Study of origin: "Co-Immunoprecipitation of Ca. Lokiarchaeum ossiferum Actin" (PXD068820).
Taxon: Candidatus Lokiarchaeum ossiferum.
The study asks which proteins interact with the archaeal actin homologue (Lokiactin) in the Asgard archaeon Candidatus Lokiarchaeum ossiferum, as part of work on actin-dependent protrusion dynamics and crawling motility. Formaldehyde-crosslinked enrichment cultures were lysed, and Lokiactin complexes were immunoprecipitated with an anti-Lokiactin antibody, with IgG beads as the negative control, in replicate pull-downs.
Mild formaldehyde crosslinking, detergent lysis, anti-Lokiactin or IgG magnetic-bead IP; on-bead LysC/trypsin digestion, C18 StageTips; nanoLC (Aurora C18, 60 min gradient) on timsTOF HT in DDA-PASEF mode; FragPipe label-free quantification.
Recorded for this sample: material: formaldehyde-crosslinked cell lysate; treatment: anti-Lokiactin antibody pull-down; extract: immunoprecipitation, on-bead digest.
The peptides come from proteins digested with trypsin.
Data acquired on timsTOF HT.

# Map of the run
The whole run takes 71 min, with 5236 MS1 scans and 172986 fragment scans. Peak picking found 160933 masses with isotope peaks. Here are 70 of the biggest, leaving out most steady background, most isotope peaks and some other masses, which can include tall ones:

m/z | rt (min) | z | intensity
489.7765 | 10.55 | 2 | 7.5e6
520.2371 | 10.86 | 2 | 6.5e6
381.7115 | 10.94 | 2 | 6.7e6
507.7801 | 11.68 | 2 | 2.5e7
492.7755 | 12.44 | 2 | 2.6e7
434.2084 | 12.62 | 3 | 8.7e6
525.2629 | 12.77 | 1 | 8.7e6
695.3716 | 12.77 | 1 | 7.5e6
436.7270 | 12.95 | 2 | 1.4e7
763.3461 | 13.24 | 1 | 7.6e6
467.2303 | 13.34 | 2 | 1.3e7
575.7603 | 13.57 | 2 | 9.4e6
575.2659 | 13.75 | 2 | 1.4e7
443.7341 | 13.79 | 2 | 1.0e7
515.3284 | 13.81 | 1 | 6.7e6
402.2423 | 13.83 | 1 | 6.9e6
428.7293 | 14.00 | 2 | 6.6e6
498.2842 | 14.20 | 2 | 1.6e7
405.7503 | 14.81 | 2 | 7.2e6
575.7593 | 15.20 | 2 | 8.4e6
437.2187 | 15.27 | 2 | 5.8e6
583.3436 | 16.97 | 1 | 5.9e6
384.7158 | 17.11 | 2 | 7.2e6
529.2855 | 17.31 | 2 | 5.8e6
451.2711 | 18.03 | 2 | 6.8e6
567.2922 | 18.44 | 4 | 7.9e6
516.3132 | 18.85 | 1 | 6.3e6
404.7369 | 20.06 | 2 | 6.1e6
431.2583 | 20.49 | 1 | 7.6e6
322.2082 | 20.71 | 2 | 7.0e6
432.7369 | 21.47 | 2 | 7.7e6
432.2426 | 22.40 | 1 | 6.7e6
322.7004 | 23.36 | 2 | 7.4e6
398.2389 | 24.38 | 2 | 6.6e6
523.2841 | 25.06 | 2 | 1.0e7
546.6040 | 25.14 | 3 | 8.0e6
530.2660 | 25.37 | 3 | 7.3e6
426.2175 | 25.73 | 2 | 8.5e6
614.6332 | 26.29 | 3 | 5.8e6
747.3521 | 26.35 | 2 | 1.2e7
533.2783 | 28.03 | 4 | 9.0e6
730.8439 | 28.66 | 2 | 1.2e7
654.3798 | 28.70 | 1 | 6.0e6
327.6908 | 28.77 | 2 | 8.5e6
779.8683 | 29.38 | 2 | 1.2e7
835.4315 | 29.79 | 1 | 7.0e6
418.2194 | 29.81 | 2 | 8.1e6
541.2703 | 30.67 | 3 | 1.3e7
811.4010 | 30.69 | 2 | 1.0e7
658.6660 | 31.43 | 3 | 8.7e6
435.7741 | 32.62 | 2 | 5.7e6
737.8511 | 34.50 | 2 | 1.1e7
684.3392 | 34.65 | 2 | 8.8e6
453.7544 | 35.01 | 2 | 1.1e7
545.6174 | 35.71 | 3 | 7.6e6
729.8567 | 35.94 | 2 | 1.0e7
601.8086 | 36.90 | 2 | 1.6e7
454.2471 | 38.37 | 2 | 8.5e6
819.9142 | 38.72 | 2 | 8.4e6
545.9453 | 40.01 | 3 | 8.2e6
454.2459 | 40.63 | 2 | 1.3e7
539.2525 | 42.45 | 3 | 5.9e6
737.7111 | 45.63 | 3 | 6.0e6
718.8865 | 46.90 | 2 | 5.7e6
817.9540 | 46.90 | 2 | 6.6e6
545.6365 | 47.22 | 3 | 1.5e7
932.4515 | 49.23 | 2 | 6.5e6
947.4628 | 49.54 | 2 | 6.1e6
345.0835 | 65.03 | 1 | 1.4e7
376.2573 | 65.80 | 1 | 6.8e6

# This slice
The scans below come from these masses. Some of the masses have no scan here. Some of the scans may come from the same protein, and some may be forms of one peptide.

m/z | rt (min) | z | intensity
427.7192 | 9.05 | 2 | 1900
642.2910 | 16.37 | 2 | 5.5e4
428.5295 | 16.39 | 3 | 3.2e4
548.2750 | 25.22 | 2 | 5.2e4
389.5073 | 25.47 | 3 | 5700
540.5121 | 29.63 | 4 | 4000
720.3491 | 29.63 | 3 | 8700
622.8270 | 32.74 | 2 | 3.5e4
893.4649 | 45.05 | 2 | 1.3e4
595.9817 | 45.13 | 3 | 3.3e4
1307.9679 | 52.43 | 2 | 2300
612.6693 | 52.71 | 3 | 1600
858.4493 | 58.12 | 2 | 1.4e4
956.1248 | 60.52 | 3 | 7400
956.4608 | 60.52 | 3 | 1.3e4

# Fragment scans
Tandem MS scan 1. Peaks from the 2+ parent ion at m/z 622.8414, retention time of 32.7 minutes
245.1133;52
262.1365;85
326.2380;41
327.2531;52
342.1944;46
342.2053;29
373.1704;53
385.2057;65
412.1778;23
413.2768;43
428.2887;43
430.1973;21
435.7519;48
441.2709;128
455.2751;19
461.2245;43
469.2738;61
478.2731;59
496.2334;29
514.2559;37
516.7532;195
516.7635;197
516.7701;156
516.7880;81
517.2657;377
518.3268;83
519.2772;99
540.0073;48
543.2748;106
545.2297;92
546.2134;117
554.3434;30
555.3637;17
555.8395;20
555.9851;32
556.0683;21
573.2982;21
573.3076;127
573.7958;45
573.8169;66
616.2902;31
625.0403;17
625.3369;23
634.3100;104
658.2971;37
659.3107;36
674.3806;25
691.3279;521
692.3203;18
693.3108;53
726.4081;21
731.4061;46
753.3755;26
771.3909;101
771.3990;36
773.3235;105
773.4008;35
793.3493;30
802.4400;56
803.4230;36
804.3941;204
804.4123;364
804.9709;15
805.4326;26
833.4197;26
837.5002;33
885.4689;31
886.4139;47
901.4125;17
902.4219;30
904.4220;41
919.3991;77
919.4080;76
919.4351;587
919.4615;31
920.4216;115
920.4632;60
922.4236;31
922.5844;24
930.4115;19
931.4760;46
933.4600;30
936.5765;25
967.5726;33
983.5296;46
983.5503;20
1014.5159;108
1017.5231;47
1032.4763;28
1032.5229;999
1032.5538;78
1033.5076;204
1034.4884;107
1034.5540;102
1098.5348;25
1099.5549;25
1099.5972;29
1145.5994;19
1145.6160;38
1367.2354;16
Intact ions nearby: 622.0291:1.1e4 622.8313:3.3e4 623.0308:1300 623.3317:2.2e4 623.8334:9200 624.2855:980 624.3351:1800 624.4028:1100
Peptide: VILDLGDKEDK (near certain)
From: Ribonuclease PH (NEF87_002550, A0ABY6HS78)
What each peak is: 245.1133 [y2-NH3], 262.1365 [y2], 326.2380 [b3], 342.2053 [ILD internal], 373.1704 [y3-H2O], 413.2768 [a4], 430.1973 [GDKE internal], 441.2709 [b4], 516.7635 [y9^2], 519.2772 [y4], 573.3076 [y10^2], 616.2902 [y5-H2O], 634.3100 [y5], 691.3279 [y6], 726.4081 [b7], 804.4123 [y7], 901.4125 [y8-H2O], 902.4219 [y8-NH3], 919.4351 [y8], 983.5503 [b9], 1014.5159 [y9-H2O], 1032.5229 [y9], 1145.5994 [y10]

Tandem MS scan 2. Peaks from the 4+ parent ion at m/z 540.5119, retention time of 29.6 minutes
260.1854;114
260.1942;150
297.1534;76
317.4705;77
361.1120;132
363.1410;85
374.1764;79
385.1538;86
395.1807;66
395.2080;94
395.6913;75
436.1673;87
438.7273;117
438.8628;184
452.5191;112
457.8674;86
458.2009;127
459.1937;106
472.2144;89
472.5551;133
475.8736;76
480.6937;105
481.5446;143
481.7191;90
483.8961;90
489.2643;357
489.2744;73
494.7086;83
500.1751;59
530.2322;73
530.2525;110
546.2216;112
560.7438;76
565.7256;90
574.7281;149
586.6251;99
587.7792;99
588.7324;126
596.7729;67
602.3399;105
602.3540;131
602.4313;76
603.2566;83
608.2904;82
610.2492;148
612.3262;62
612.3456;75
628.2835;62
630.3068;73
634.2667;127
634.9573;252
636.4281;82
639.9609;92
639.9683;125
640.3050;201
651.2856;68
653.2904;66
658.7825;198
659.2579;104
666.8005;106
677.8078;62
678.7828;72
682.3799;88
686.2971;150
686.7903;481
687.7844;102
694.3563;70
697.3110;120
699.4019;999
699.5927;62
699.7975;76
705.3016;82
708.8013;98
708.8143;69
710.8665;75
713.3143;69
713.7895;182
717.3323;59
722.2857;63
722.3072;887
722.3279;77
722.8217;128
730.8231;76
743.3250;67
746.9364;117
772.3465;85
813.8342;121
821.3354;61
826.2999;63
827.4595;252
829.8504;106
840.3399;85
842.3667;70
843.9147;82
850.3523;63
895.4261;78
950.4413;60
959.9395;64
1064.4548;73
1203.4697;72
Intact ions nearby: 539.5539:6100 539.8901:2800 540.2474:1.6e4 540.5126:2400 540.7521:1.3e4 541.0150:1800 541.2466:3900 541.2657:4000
Peptide: QIC(cam)AEHNLDHNGAPIGGDIK (very likely)
From: Tubulin-like protein CetZ (NEF87_000709, A0ABY6HLN9)
What each peak is: 260.1942 [y2], 385.1538 [b3-NH3], 489.2643 [y5], 586.6251 [y17^3], 602.3540 [y6], 639.9683 [y18^3], 640.3050 [y18^3 isotope], 666.8005 [b11^2], 682.3799 [y7-NH3], 686.2971 [b12-H2O^2], 686.7903 [b12-NH3^2], 699.4019 [y7], 710.8665 [y14^2], 722.2857 [b6-NH3], 722.3072 [b13-NH3^2], 730.8231 [b13^2], 827.4595 [y9], 843.9147 [y16^2], 950.4413 [b18^2], 1064.4548 [b9-NH3]

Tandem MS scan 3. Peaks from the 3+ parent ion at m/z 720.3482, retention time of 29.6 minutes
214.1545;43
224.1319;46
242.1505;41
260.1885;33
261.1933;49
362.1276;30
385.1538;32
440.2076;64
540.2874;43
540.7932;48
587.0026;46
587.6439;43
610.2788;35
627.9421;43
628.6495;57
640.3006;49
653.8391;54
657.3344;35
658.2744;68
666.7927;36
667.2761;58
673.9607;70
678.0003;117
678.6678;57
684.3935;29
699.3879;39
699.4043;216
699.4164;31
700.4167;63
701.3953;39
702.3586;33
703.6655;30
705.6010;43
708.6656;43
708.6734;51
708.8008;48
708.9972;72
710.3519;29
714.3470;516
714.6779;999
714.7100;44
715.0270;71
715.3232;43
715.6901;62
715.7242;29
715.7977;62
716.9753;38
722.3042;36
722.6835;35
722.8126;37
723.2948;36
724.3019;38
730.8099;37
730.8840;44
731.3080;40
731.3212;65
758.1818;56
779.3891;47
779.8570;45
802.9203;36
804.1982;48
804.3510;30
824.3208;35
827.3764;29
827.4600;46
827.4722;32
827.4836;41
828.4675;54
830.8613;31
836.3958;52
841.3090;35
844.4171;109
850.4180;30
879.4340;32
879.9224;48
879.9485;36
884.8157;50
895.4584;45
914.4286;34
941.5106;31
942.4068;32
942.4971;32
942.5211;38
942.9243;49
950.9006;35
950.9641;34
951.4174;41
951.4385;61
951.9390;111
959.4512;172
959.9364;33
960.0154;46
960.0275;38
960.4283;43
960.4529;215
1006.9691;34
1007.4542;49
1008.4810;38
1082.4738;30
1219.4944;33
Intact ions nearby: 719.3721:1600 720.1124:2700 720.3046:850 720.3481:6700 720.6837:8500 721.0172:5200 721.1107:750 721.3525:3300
Same neutral mass as scan 2, in a different charge state and at about the same time. The peaks in common include that scan's b11^2, y7 and y9.
Peptide: QIC(cam)AEHNLDHNGAPIGGDIK (very likely)
From: Tubulin-like protein CetZ (NEF87_000709, A0ABY6HLN9)
What each peak is: 214.1545 [a2], 242.1505 [b2], 385.1538 [b3-NH3], 653.8391 [y13^2], 658.2744 [b11-NH3^2], 666.7927 [b11^2], 699.4043 [y7], 702.3586 [y14-NH3^2], 714.3470 [precursor-H2O^3], 714.6779 [precursor-NH3^3], 779.3891 [y15^2], 827.3764 [b15-NH3^2], 827.4600 [y9], 879.4340 [y17^2], 941.5106 [y10], 959.4512 [y18^2], 1006.9691 [b19^2]

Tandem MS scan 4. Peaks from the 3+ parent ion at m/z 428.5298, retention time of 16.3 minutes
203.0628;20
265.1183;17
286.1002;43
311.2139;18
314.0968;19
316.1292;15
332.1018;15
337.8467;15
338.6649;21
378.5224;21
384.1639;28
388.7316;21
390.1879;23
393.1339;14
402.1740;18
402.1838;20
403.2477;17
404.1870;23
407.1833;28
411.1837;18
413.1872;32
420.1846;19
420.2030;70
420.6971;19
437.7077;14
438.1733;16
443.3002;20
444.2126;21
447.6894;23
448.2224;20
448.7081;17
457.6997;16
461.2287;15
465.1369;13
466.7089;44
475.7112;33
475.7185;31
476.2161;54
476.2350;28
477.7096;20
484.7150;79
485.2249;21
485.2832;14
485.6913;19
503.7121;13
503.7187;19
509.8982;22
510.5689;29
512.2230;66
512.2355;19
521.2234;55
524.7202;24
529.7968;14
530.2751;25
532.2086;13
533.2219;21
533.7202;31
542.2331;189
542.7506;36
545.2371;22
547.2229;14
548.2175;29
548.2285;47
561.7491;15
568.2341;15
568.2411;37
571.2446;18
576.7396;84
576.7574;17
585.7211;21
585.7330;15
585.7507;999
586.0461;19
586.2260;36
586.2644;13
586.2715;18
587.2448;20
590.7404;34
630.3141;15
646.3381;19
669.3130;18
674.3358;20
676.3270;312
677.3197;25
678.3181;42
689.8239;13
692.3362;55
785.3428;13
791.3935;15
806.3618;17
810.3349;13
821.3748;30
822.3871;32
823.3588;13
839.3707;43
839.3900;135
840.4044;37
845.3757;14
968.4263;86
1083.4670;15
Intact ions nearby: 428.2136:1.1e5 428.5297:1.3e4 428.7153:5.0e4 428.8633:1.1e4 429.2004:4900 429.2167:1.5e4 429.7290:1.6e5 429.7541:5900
Peptide: LSDEYKRDEE (near certain)
From: Tubulin-like protein CetZ (NEF87_000709, A0ABY6HLN9)
What each peak is: 338.6649 [y5^2], 420.2030 [y6^2], 475.7112 [y7-H2O^2], 484.7150 [y7^2], 533.2219 [y8-H2O^2], 533.7202 [y8-NH3^2], 542.2331 [y8^2], 548.2285 [y4], 576.7396 [y9-H2O^2], 585.7507 [y9^2], 676.3270 [y5], 821.3748 [y6-H2O], 839.3900 [y6], 968.4263 [y7], 1083.4670 [y8]

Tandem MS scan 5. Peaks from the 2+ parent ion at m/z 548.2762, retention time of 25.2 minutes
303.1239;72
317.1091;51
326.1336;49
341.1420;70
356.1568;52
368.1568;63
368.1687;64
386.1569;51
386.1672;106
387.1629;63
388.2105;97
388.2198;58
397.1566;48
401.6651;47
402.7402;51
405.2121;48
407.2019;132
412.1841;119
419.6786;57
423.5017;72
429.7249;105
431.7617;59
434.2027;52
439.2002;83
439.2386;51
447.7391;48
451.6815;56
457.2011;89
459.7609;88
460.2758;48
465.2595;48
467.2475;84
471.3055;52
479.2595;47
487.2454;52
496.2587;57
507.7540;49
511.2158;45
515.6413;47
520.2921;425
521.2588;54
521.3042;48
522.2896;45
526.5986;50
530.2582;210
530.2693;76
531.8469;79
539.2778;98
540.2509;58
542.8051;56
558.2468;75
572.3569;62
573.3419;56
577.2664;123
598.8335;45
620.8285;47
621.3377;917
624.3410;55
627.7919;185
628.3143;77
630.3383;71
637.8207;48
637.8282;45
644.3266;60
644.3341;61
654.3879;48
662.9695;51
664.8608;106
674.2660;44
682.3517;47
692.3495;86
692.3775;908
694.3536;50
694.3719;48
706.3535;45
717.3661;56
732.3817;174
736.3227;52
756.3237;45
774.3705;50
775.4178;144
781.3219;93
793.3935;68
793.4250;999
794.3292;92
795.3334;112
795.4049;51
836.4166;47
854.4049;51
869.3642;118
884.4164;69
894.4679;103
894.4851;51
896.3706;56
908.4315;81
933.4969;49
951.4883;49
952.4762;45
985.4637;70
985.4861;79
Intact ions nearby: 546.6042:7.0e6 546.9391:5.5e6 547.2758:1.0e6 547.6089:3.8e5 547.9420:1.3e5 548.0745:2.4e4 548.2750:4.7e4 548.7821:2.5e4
Peptide: SGGTTATLMTR (near certain)
From: Large ribosomal subunit protein uL2 (rpl2, A0ABY6HRV1)
What each peak is: 303.1239 [b4], 386.1672 [b5-H2O], 388.2105 [y7-H2O^2], 407.2019 [y3], 447.7391 [y8^2], 457.2011 [b6-H2O], 467.2475 [y9-H2O^2], 520.2921 [y4], 539.2778 [precursor-H2O^2], 558.2468 [b7-H2O], 621.3377 [y5], 692.3775 [y6], 775.4178 [y7-H2O], 793.4250 [y7], 894.4679 [y8], 933.4969 [y9-H2O], 951.4883 [y9]

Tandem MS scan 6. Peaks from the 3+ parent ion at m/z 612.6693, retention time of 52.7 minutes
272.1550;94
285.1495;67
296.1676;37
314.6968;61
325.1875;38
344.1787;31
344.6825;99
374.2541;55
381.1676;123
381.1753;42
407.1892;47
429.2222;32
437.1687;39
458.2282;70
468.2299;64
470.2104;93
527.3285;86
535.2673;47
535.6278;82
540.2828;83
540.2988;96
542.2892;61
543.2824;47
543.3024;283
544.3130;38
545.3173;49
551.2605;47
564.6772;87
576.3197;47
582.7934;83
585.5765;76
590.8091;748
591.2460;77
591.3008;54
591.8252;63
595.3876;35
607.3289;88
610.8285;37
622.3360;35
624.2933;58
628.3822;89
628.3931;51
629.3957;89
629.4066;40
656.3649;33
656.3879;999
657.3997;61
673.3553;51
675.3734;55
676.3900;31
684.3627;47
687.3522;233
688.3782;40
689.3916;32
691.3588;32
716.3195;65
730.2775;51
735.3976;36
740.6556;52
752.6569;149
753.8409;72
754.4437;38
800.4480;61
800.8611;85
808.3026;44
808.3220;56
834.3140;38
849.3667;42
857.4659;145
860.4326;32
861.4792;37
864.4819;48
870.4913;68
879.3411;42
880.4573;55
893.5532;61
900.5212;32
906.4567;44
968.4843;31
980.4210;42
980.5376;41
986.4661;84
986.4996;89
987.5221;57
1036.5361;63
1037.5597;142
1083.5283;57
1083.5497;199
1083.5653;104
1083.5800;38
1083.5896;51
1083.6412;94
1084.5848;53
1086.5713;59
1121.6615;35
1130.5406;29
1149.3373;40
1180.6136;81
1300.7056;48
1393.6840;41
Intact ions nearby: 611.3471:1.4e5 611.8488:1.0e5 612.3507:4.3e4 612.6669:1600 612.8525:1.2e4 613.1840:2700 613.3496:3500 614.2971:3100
Peptide: RSLWLPPEGIFLHDR (near certain)
From: Large ribosomal subunit protein uL2 (rpl2, A0ABY6HRV1)
What each peak is: 272.1550 [b4^2], 344.1787 [y5^2], 381.1753 [PPEG internal], 540.2828 [y4], 542.2892 [y9^2], 543.3024 [b4], 590.8091 [y10^2], 628.3931 [a5], 656.3879 [b5], 687.3522 [y5], 800.4480 [y6], 857.4659 [y7], 968.4843 [y8-H2O], 986.4996 [y8], 1083.5653 [y9], 1180.6136 [y10]

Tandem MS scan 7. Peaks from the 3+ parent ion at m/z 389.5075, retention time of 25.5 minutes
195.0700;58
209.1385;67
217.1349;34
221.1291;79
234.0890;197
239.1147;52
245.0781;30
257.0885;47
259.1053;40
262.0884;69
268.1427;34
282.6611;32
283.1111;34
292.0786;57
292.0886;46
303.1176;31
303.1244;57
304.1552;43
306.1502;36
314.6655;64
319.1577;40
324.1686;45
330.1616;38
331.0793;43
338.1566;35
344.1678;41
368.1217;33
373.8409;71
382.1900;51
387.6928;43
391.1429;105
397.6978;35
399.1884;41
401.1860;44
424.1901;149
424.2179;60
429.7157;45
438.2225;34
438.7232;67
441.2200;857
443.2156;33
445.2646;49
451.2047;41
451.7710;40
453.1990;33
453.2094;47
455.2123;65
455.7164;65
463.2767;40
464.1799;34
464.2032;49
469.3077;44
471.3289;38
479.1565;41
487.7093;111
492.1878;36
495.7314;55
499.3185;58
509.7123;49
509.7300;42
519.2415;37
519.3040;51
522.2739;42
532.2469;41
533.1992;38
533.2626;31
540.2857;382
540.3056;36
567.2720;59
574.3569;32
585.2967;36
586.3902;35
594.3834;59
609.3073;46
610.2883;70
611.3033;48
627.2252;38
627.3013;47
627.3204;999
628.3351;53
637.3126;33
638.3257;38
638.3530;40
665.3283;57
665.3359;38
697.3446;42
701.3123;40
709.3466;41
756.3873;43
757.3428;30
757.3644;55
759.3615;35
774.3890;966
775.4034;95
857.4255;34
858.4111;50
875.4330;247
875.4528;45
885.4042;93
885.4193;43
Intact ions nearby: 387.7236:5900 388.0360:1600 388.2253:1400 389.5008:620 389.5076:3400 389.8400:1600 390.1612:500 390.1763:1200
Peptide: MC(cam)TFSVHER (near certain)
From: Ribonuclease PH (NEF87_002550, A0ABY6HS78)
What each peak is: 292.0786 [b2], 324.1686 [SVH internal], 387.6928 [y6^2], 424.1901 [y3-NH3], 438.2225 [y7^2], 441.2200 [y3], 453.2094 [SVHE internal], 522.2739 [y4-H2O], 540.2857 [y4], 609.3073 [y5-H2O], 610.2883 [y5-NH3], 627.2252 [b5], 627.3204 [y5], 757.3644 [y6-NH3], 774.3890 [y6], 857.4255 [y7-H2O], 858.4111 [y7-NH3], 875.4330 [y7]

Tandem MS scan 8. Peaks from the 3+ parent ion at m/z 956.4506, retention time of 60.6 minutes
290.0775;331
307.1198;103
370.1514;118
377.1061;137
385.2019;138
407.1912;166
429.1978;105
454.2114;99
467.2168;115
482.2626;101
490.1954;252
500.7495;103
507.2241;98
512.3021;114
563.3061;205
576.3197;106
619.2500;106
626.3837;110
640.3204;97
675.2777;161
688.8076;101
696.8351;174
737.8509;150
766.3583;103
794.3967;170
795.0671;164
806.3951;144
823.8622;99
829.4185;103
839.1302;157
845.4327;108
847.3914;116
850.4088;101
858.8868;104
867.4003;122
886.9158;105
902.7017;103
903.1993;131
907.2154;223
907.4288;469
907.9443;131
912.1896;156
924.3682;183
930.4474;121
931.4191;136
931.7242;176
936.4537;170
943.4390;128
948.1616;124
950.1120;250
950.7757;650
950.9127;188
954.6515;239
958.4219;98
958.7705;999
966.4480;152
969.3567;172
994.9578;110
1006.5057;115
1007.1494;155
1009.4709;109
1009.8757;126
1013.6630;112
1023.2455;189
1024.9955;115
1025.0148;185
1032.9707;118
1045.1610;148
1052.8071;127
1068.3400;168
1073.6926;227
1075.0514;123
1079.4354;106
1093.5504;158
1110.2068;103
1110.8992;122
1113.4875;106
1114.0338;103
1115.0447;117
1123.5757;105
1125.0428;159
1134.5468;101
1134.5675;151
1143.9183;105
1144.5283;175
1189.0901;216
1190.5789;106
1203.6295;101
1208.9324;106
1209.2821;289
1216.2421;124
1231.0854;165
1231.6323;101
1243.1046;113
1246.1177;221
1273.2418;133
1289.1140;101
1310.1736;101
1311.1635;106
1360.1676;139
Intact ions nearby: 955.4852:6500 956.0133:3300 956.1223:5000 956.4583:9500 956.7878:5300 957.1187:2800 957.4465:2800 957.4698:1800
Peptide: C(cam)ESLQGFIMTHAVGGGSGGGLGC(cam)LIMEK with an M+1 precursor (toss-up)
From: Tubulin-like protein CetZ (NEF87_000709, A0ABY6HLN9), if the peptide is right
What each peak is: 290.0775 [b2], 377.1061 [b3], 407.1912 [y3], 482.2626 [y8^2], 490.1954 [b4], 675.2777 [b6], 696.8351 [y15^2], 737.8509 [b13^2], 766.3583 [b14^2], 850.4088 [y7], 950.1120 [precursor-H2O^3], 966.4480 [y20^2], 1125.0428 [y23^2], 1134.5675 [y11], 1189.0901 [y24^2], 1289.1140 [y26^2]

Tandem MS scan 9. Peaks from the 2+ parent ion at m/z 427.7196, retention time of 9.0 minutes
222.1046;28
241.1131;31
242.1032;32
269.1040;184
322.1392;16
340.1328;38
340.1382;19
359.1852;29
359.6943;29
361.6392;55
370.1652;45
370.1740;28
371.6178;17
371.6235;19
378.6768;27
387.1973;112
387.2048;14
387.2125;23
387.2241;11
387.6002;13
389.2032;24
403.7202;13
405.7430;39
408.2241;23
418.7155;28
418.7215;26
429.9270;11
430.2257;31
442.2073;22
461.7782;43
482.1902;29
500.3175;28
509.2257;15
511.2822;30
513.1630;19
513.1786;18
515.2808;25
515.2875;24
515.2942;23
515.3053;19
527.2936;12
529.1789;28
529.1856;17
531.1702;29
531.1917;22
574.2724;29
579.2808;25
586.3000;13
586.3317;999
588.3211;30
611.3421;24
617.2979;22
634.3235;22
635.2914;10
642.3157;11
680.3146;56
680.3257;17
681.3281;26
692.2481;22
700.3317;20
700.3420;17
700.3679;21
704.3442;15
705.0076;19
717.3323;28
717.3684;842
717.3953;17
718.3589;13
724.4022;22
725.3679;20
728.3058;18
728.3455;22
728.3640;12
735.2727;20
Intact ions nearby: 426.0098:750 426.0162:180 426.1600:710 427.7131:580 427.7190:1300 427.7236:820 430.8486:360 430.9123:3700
Peptide: HMAKPDR (near certain)
From: Ribonuclease PH (NEF87_002550, A0ABY6HS78)
What each peak is: 241.1131 [a2], 269.1040 [b2], 322.1392 [b3-H2O], 340.1382 [b3], 359.1852 [y6^2], 370.1740 [y3-NH3], 387.1973 [y3], 418.7155 [precursor-H2O^2], 515.2942 [y4], 586.3317 [y5], 680.3146 [b6], 700.3420 [y6-NH3], 717.3684 [y6]

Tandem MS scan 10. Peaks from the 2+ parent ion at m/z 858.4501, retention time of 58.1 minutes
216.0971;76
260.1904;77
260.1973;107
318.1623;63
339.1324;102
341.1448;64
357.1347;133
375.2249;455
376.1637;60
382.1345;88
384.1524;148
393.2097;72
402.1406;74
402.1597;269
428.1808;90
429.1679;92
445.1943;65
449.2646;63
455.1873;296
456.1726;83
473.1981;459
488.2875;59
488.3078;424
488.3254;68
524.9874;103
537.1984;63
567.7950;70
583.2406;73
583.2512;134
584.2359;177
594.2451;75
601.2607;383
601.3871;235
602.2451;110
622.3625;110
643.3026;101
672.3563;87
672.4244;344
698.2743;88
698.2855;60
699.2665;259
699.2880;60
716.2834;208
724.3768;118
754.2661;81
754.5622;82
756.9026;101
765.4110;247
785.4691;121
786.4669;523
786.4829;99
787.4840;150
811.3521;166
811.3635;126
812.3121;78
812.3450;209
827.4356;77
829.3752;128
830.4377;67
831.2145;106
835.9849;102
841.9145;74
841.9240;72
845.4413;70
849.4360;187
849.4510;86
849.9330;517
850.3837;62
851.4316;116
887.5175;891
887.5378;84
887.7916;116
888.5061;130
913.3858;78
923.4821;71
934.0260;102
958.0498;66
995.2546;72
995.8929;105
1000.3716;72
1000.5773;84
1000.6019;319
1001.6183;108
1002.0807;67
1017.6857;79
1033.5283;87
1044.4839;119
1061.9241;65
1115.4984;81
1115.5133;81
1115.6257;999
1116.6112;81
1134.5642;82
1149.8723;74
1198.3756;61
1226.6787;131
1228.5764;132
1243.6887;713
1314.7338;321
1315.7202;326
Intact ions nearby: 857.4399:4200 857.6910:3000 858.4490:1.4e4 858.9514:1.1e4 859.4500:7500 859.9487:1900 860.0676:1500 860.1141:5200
Peptide: GENTAQDITNALLDIK (near certain)
From: Tubulin-like protein CetZ (NEF87_000709, A0ABY6HLN9)
What each peak is: 216.0971 [NT internal], 260.1973 [y2], 375.2249 [y3], 384.1524 [b4-H2O], 402.1597 [b4], 455.1873 [b5-H2O], 456.1726 [b5-NH3], 473.1981 [b5], 488.3078 [y4], 583.2512 [b6-H2O], 584.2359 [b6-NH3], 601.2607 [b6], 601.3871 [y5], 672.4244 [y6], 698.2743 [b7-H2O], 699.2665 [b7-NH3], 716.2834 [b7], 756.9026 [y14-NH3^2], 765.4110 [y14^2], 786.4669 [y7], 811.3635 [b8-H2O], 812.3450 [b8-NH3], 829.3752 [b8], 849.4360 [precursor-H2O^2], 849.9330 [precursor-NH3^2], 887.5175 [y8], 913.3858 [b9-NH3], 1000.6019 [y9], 1115.4984 [b11], 1115.6257 [y10], 1226.6787 [y11-NH3], 1228.5764 [b12], 1243.6887 [y11], 1314.7338 [y12]

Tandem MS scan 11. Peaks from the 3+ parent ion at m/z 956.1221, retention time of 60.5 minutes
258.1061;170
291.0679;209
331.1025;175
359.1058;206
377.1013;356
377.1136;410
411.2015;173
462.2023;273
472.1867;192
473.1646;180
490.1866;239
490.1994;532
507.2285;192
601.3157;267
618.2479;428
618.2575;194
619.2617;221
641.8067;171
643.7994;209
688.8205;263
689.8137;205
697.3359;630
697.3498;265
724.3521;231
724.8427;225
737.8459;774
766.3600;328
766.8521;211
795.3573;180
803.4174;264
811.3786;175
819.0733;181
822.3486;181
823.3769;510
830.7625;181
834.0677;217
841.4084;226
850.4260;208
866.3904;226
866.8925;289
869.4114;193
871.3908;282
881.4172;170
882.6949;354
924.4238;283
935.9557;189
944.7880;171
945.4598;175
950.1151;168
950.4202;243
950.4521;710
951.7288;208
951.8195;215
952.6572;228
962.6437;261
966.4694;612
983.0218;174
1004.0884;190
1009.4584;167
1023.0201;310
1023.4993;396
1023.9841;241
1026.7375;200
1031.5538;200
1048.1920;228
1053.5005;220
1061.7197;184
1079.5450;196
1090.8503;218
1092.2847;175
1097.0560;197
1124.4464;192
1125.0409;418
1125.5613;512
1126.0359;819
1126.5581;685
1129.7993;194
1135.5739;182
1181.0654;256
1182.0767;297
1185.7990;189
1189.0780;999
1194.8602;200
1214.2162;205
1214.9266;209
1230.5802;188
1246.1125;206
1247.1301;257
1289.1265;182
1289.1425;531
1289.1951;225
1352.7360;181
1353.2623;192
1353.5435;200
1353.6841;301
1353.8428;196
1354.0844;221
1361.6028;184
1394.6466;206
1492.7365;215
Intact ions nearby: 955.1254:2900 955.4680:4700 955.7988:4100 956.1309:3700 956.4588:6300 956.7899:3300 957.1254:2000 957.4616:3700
Peptide: C(cam)ESLQGFIMTHAVGGGSGGGLGC(cam)LIMEK (very likely)
From: Tubulin-like protein CetZ (NEF87_000709, A0ABY6HLN9)
What each peak is: 359.1058 [b3-H2O], 377.1136 [b3], 462.2023 [a4], 472.1867 [b4-H2O], 490.1994 [b4], 618.2575 [b5], 737.8459 [b13^2], 766.3600 [b14^2], 822.3486 [b7], 823.3769 [b16^2], 841.4084 [y18-H2O^2], 850.4260 [y7], 866.8925 [b17^2], 950.1151 [precursor-H2O^3], 950.4521 [precursor-NH3^3], 966.4694 [y20^2], 1023.0201 [y21^2], 1125.0409 [y23^2], 1189.0780 [y24^2], 1230.5802 [b25^2], 1289.1425 [y26^2]

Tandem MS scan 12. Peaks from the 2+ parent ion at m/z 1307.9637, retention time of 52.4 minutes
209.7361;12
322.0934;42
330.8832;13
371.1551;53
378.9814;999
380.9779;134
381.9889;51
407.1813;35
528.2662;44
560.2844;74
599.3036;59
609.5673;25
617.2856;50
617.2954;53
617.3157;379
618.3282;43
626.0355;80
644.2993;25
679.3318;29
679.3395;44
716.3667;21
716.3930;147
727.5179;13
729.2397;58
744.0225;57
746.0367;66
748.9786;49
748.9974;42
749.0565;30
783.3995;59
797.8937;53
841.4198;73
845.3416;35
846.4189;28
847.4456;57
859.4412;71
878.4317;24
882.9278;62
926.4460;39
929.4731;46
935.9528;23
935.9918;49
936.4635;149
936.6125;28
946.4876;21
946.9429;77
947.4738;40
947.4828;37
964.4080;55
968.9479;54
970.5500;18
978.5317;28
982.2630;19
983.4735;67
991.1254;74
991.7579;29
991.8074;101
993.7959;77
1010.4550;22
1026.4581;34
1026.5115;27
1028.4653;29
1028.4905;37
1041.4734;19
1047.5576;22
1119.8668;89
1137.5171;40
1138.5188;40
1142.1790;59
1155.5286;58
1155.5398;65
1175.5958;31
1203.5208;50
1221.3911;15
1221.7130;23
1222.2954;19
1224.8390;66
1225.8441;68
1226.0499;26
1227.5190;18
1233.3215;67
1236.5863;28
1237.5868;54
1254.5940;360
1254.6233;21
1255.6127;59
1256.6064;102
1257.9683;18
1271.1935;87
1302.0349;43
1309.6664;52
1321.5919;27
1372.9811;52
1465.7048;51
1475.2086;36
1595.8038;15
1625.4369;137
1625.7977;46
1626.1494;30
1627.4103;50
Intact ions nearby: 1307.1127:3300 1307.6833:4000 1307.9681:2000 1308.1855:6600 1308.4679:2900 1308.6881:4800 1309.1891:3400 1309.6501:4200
Peptide: none found

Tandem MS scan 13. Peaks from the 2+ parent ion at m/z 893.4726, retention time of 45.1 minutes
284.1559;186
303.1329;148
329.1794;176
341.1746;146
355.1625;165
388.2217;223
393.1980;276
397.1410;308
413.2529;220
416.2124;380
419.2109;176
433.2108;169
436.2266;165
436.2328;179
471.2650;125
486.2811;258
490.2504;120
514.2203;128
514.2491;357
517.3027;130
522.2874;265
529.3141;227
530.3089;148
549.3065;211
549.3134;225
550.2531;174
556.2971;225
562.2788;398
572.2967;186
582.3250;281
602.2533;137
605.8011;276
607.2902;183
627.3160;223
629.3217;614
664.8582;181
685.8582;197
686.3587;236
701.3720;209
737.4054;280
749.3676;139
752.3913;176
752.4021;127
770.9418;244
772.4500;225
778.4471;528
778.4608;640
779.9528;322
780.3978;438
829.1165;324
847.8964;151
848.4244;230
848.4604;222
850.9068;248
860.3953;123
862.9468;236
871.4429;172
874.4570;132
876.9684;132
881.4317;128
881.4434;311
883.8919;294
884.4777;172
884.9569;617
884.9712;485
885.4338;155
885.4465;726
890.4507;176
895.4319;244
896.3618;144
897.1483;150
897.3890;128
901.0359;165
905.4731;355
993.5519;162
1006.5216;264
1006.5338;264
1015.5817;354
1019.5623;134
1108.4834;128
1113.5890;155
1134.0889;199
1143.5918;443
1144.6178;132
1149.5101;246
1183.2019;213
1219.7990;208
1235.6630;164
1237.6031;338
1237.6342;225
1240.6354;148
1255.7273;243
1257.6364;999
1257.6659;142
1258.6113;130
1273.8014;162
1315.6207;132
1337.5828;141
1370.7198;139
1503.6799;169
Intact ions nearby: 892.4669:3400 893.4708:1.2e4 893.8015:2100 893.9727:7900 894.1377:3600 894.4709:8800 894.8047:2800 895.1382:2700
Peptide: SGSALINHTGVAEIFNR (near certain)
From: Tubulin-like protein CetZ (NEF87_000709, A0ABY6HLN9)
What each peak is: 303.1329 [b4], 329.1794 [GSAL internal], 416.2124 [b5], 419.2109 [y3-NH3], 436.2328 [y3], 549.3134 [y4], 572.2967 [y10^2], 629.3217 [y11^2], 685.8582 [y12^2], 686.3587 [y12^2 isotope], 752.4021 [a8], 780.3978 [b8], 848.4604 [y7], 881.4434 [b9], 884.4777 [precursor-H2O^2], 884.9569 [precursor-NH3^2], 905.4731 [y8], 1006.5338 [y9], 1143.5918 [y10], 1237.6031 [b13], 1257.6364 [y11], 1370.7198 [y12]

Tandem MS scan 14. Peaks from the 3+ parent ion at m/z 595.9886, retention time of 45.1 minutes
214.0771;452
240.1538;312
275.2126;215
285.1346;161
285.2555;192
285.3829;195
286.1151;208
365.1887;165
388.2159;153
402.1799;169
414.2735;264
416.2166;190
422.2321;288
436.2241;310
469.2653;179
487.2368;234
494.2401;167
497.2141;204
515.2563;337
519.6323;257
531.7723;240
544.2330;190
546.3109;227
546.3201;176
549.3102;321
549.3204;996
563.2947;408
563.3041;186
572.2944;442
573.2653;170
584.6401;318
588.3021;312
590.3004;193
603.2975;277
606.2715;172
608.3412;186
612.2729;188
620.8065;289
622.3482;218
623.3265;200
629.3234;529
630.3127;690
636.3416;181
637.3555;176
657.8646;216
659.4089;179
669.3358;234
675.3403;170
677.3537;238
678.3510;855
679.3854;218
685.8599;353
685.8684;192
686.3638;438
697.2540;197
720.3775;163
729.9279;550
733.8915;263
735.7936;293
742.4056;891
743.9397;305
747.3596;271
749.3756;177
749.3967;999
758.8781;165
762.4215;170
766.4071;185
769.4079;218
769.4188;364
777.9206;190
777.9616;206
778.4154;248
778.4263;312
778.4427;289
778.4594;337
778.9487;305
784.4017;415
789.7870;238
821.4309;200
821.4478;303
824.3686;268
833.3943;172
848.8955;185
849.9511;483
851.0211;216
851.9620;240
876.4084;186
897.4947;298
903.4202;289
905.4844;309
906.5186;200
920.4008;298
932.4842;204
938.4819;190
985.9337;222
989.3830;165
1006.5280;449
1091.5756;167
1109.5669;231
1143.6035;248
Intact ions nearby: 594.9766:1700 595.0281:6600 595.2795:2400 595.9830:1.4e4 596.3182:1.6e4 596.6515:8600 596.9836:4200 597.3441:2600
The same neutral mass as scan 13, in a different charge state and at about the same time. The peaks in common include that scan's y3, y4, y8, y9, y10, y10^2, y11^2 and y12^2.
Peptide: SGSALINHTGVAEIFNR (very likely)
From: Tubulin-like protein CetZ (NEF87_000709, A0ABY6HLN9)
What each peak is: 388.2159 [a5], 416.2166 [b5], 436.2241 [y3], 549.3102 [y4], 563.2947 [y10-H2O^2], 572.2944 [y10^2], 590.3004 [precursor-NH3^3], 620.8065 [y11-NH3^2], 629.3234 [y11^2], 677.3537 [y12-NH3^2], 678.3510 [y5], 685.8599 [y12^2], 686.3638 [y12^2 isotope], 733.8915 [y13-NH3^2], 742.4056 [y13^2], 749.3967 [y6], 769.4079 [y14-NH3^2], 777.9206 [y14^2], 778.4154 [y14^2 isotope], 778.4263 [y14^2 isotope], 821.4309 [y15^2], 849.9511 [y16^2], 905.4844 [y8], 938.4819 [b10], 1006.5280 [y9], 1143.6035 [y10]

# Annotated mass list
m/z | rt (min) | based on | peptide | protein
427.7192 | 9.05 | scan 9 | HMAKPDR | Ribonuclease PH (A0ABY6HS78)
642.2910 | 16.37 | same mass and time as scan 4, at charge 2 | LSDEYKRDEE | Tubulin-like protein CetZ (A0ABY6HLN9)
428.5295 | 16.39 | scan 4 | LSDEYKRDEE | Tubulin-like protein CetZ (A0ABY6HLN9)
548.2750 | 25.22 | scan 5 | SGGTTATLMTR | rpl2
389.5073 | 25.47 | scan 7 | MC(cam)TFSVHER | Ribonuclease PH (A0ABY6HS78)
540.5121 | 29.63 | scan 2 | QIC(cam)AEHNLDHNGAPIGGDIK | Tubulin-like protein CetZ (A0ABY6HLN9)
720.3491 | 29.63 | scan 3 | QIC(cam)AEHNLDHNGAPIGGDIK | Tubulin-like protein CetZ (A0ABY6HLN9)
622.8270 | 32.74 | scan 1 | VILDLGDKEDK | Ribonuclease PH (A0ABY6HS78)
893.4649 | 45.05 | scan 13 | SGSALINHTGVAEIFNR | Tubulin-like protein CetZ (A0ABY6HLN9)
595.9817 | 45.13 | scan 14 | SGSALINHTGVAEIFNR | Tubulin-like protein CetZ (A0ABY6HLN9)
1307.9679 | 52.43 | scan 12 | unknown | -
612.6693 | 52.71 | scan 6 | RSLWLPPEGIFLHDR | rpl2
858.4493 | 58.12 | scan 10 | GENTAQDITNALLDIK | Tubulin-like protein CetZ (A0ABY6HLN9)
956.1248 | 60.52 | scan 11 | C(cam)ESLQGFIMTHAVGGGSGGGLGC(cam)LIMEK | Tubulin-like protein CetZ (A0ABY6HLN9)
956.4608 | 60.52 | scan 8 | C(cam)ESLQGFIMTHAVGGGSGGGLGC(cam)LIMEK with an M+1 precursor (uncertain) | Tubulin-like protein CetZ (A0ABY6HLN9), if the peptide is right

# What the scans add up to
- Scans 1, 7 and 9: 3 peptides of Ribonuclease PH (NEF87_002550, A0ABY6HS78). These scans cover residues 71-77, 86-94 and 176-186 of its 322 residues.
- Scans 2, 3, 4, 10, 11, 13 and 14: 5 peptides of Tubulin-like protein CetZ (NEF87_000709, A0ABY6HLN9). These scans cover residues 24-43, 126-153, 318-333, 361-377 and 415-424 of its 424 residues. Scan 8 may belong here too.
- Scans 5 and 6: 2 peptides of Large ribosomal subunit protein uL2 (rpl2, A0ABY6HRV1). These scans cover residues 66-80 and 122-132 of its 239 residues.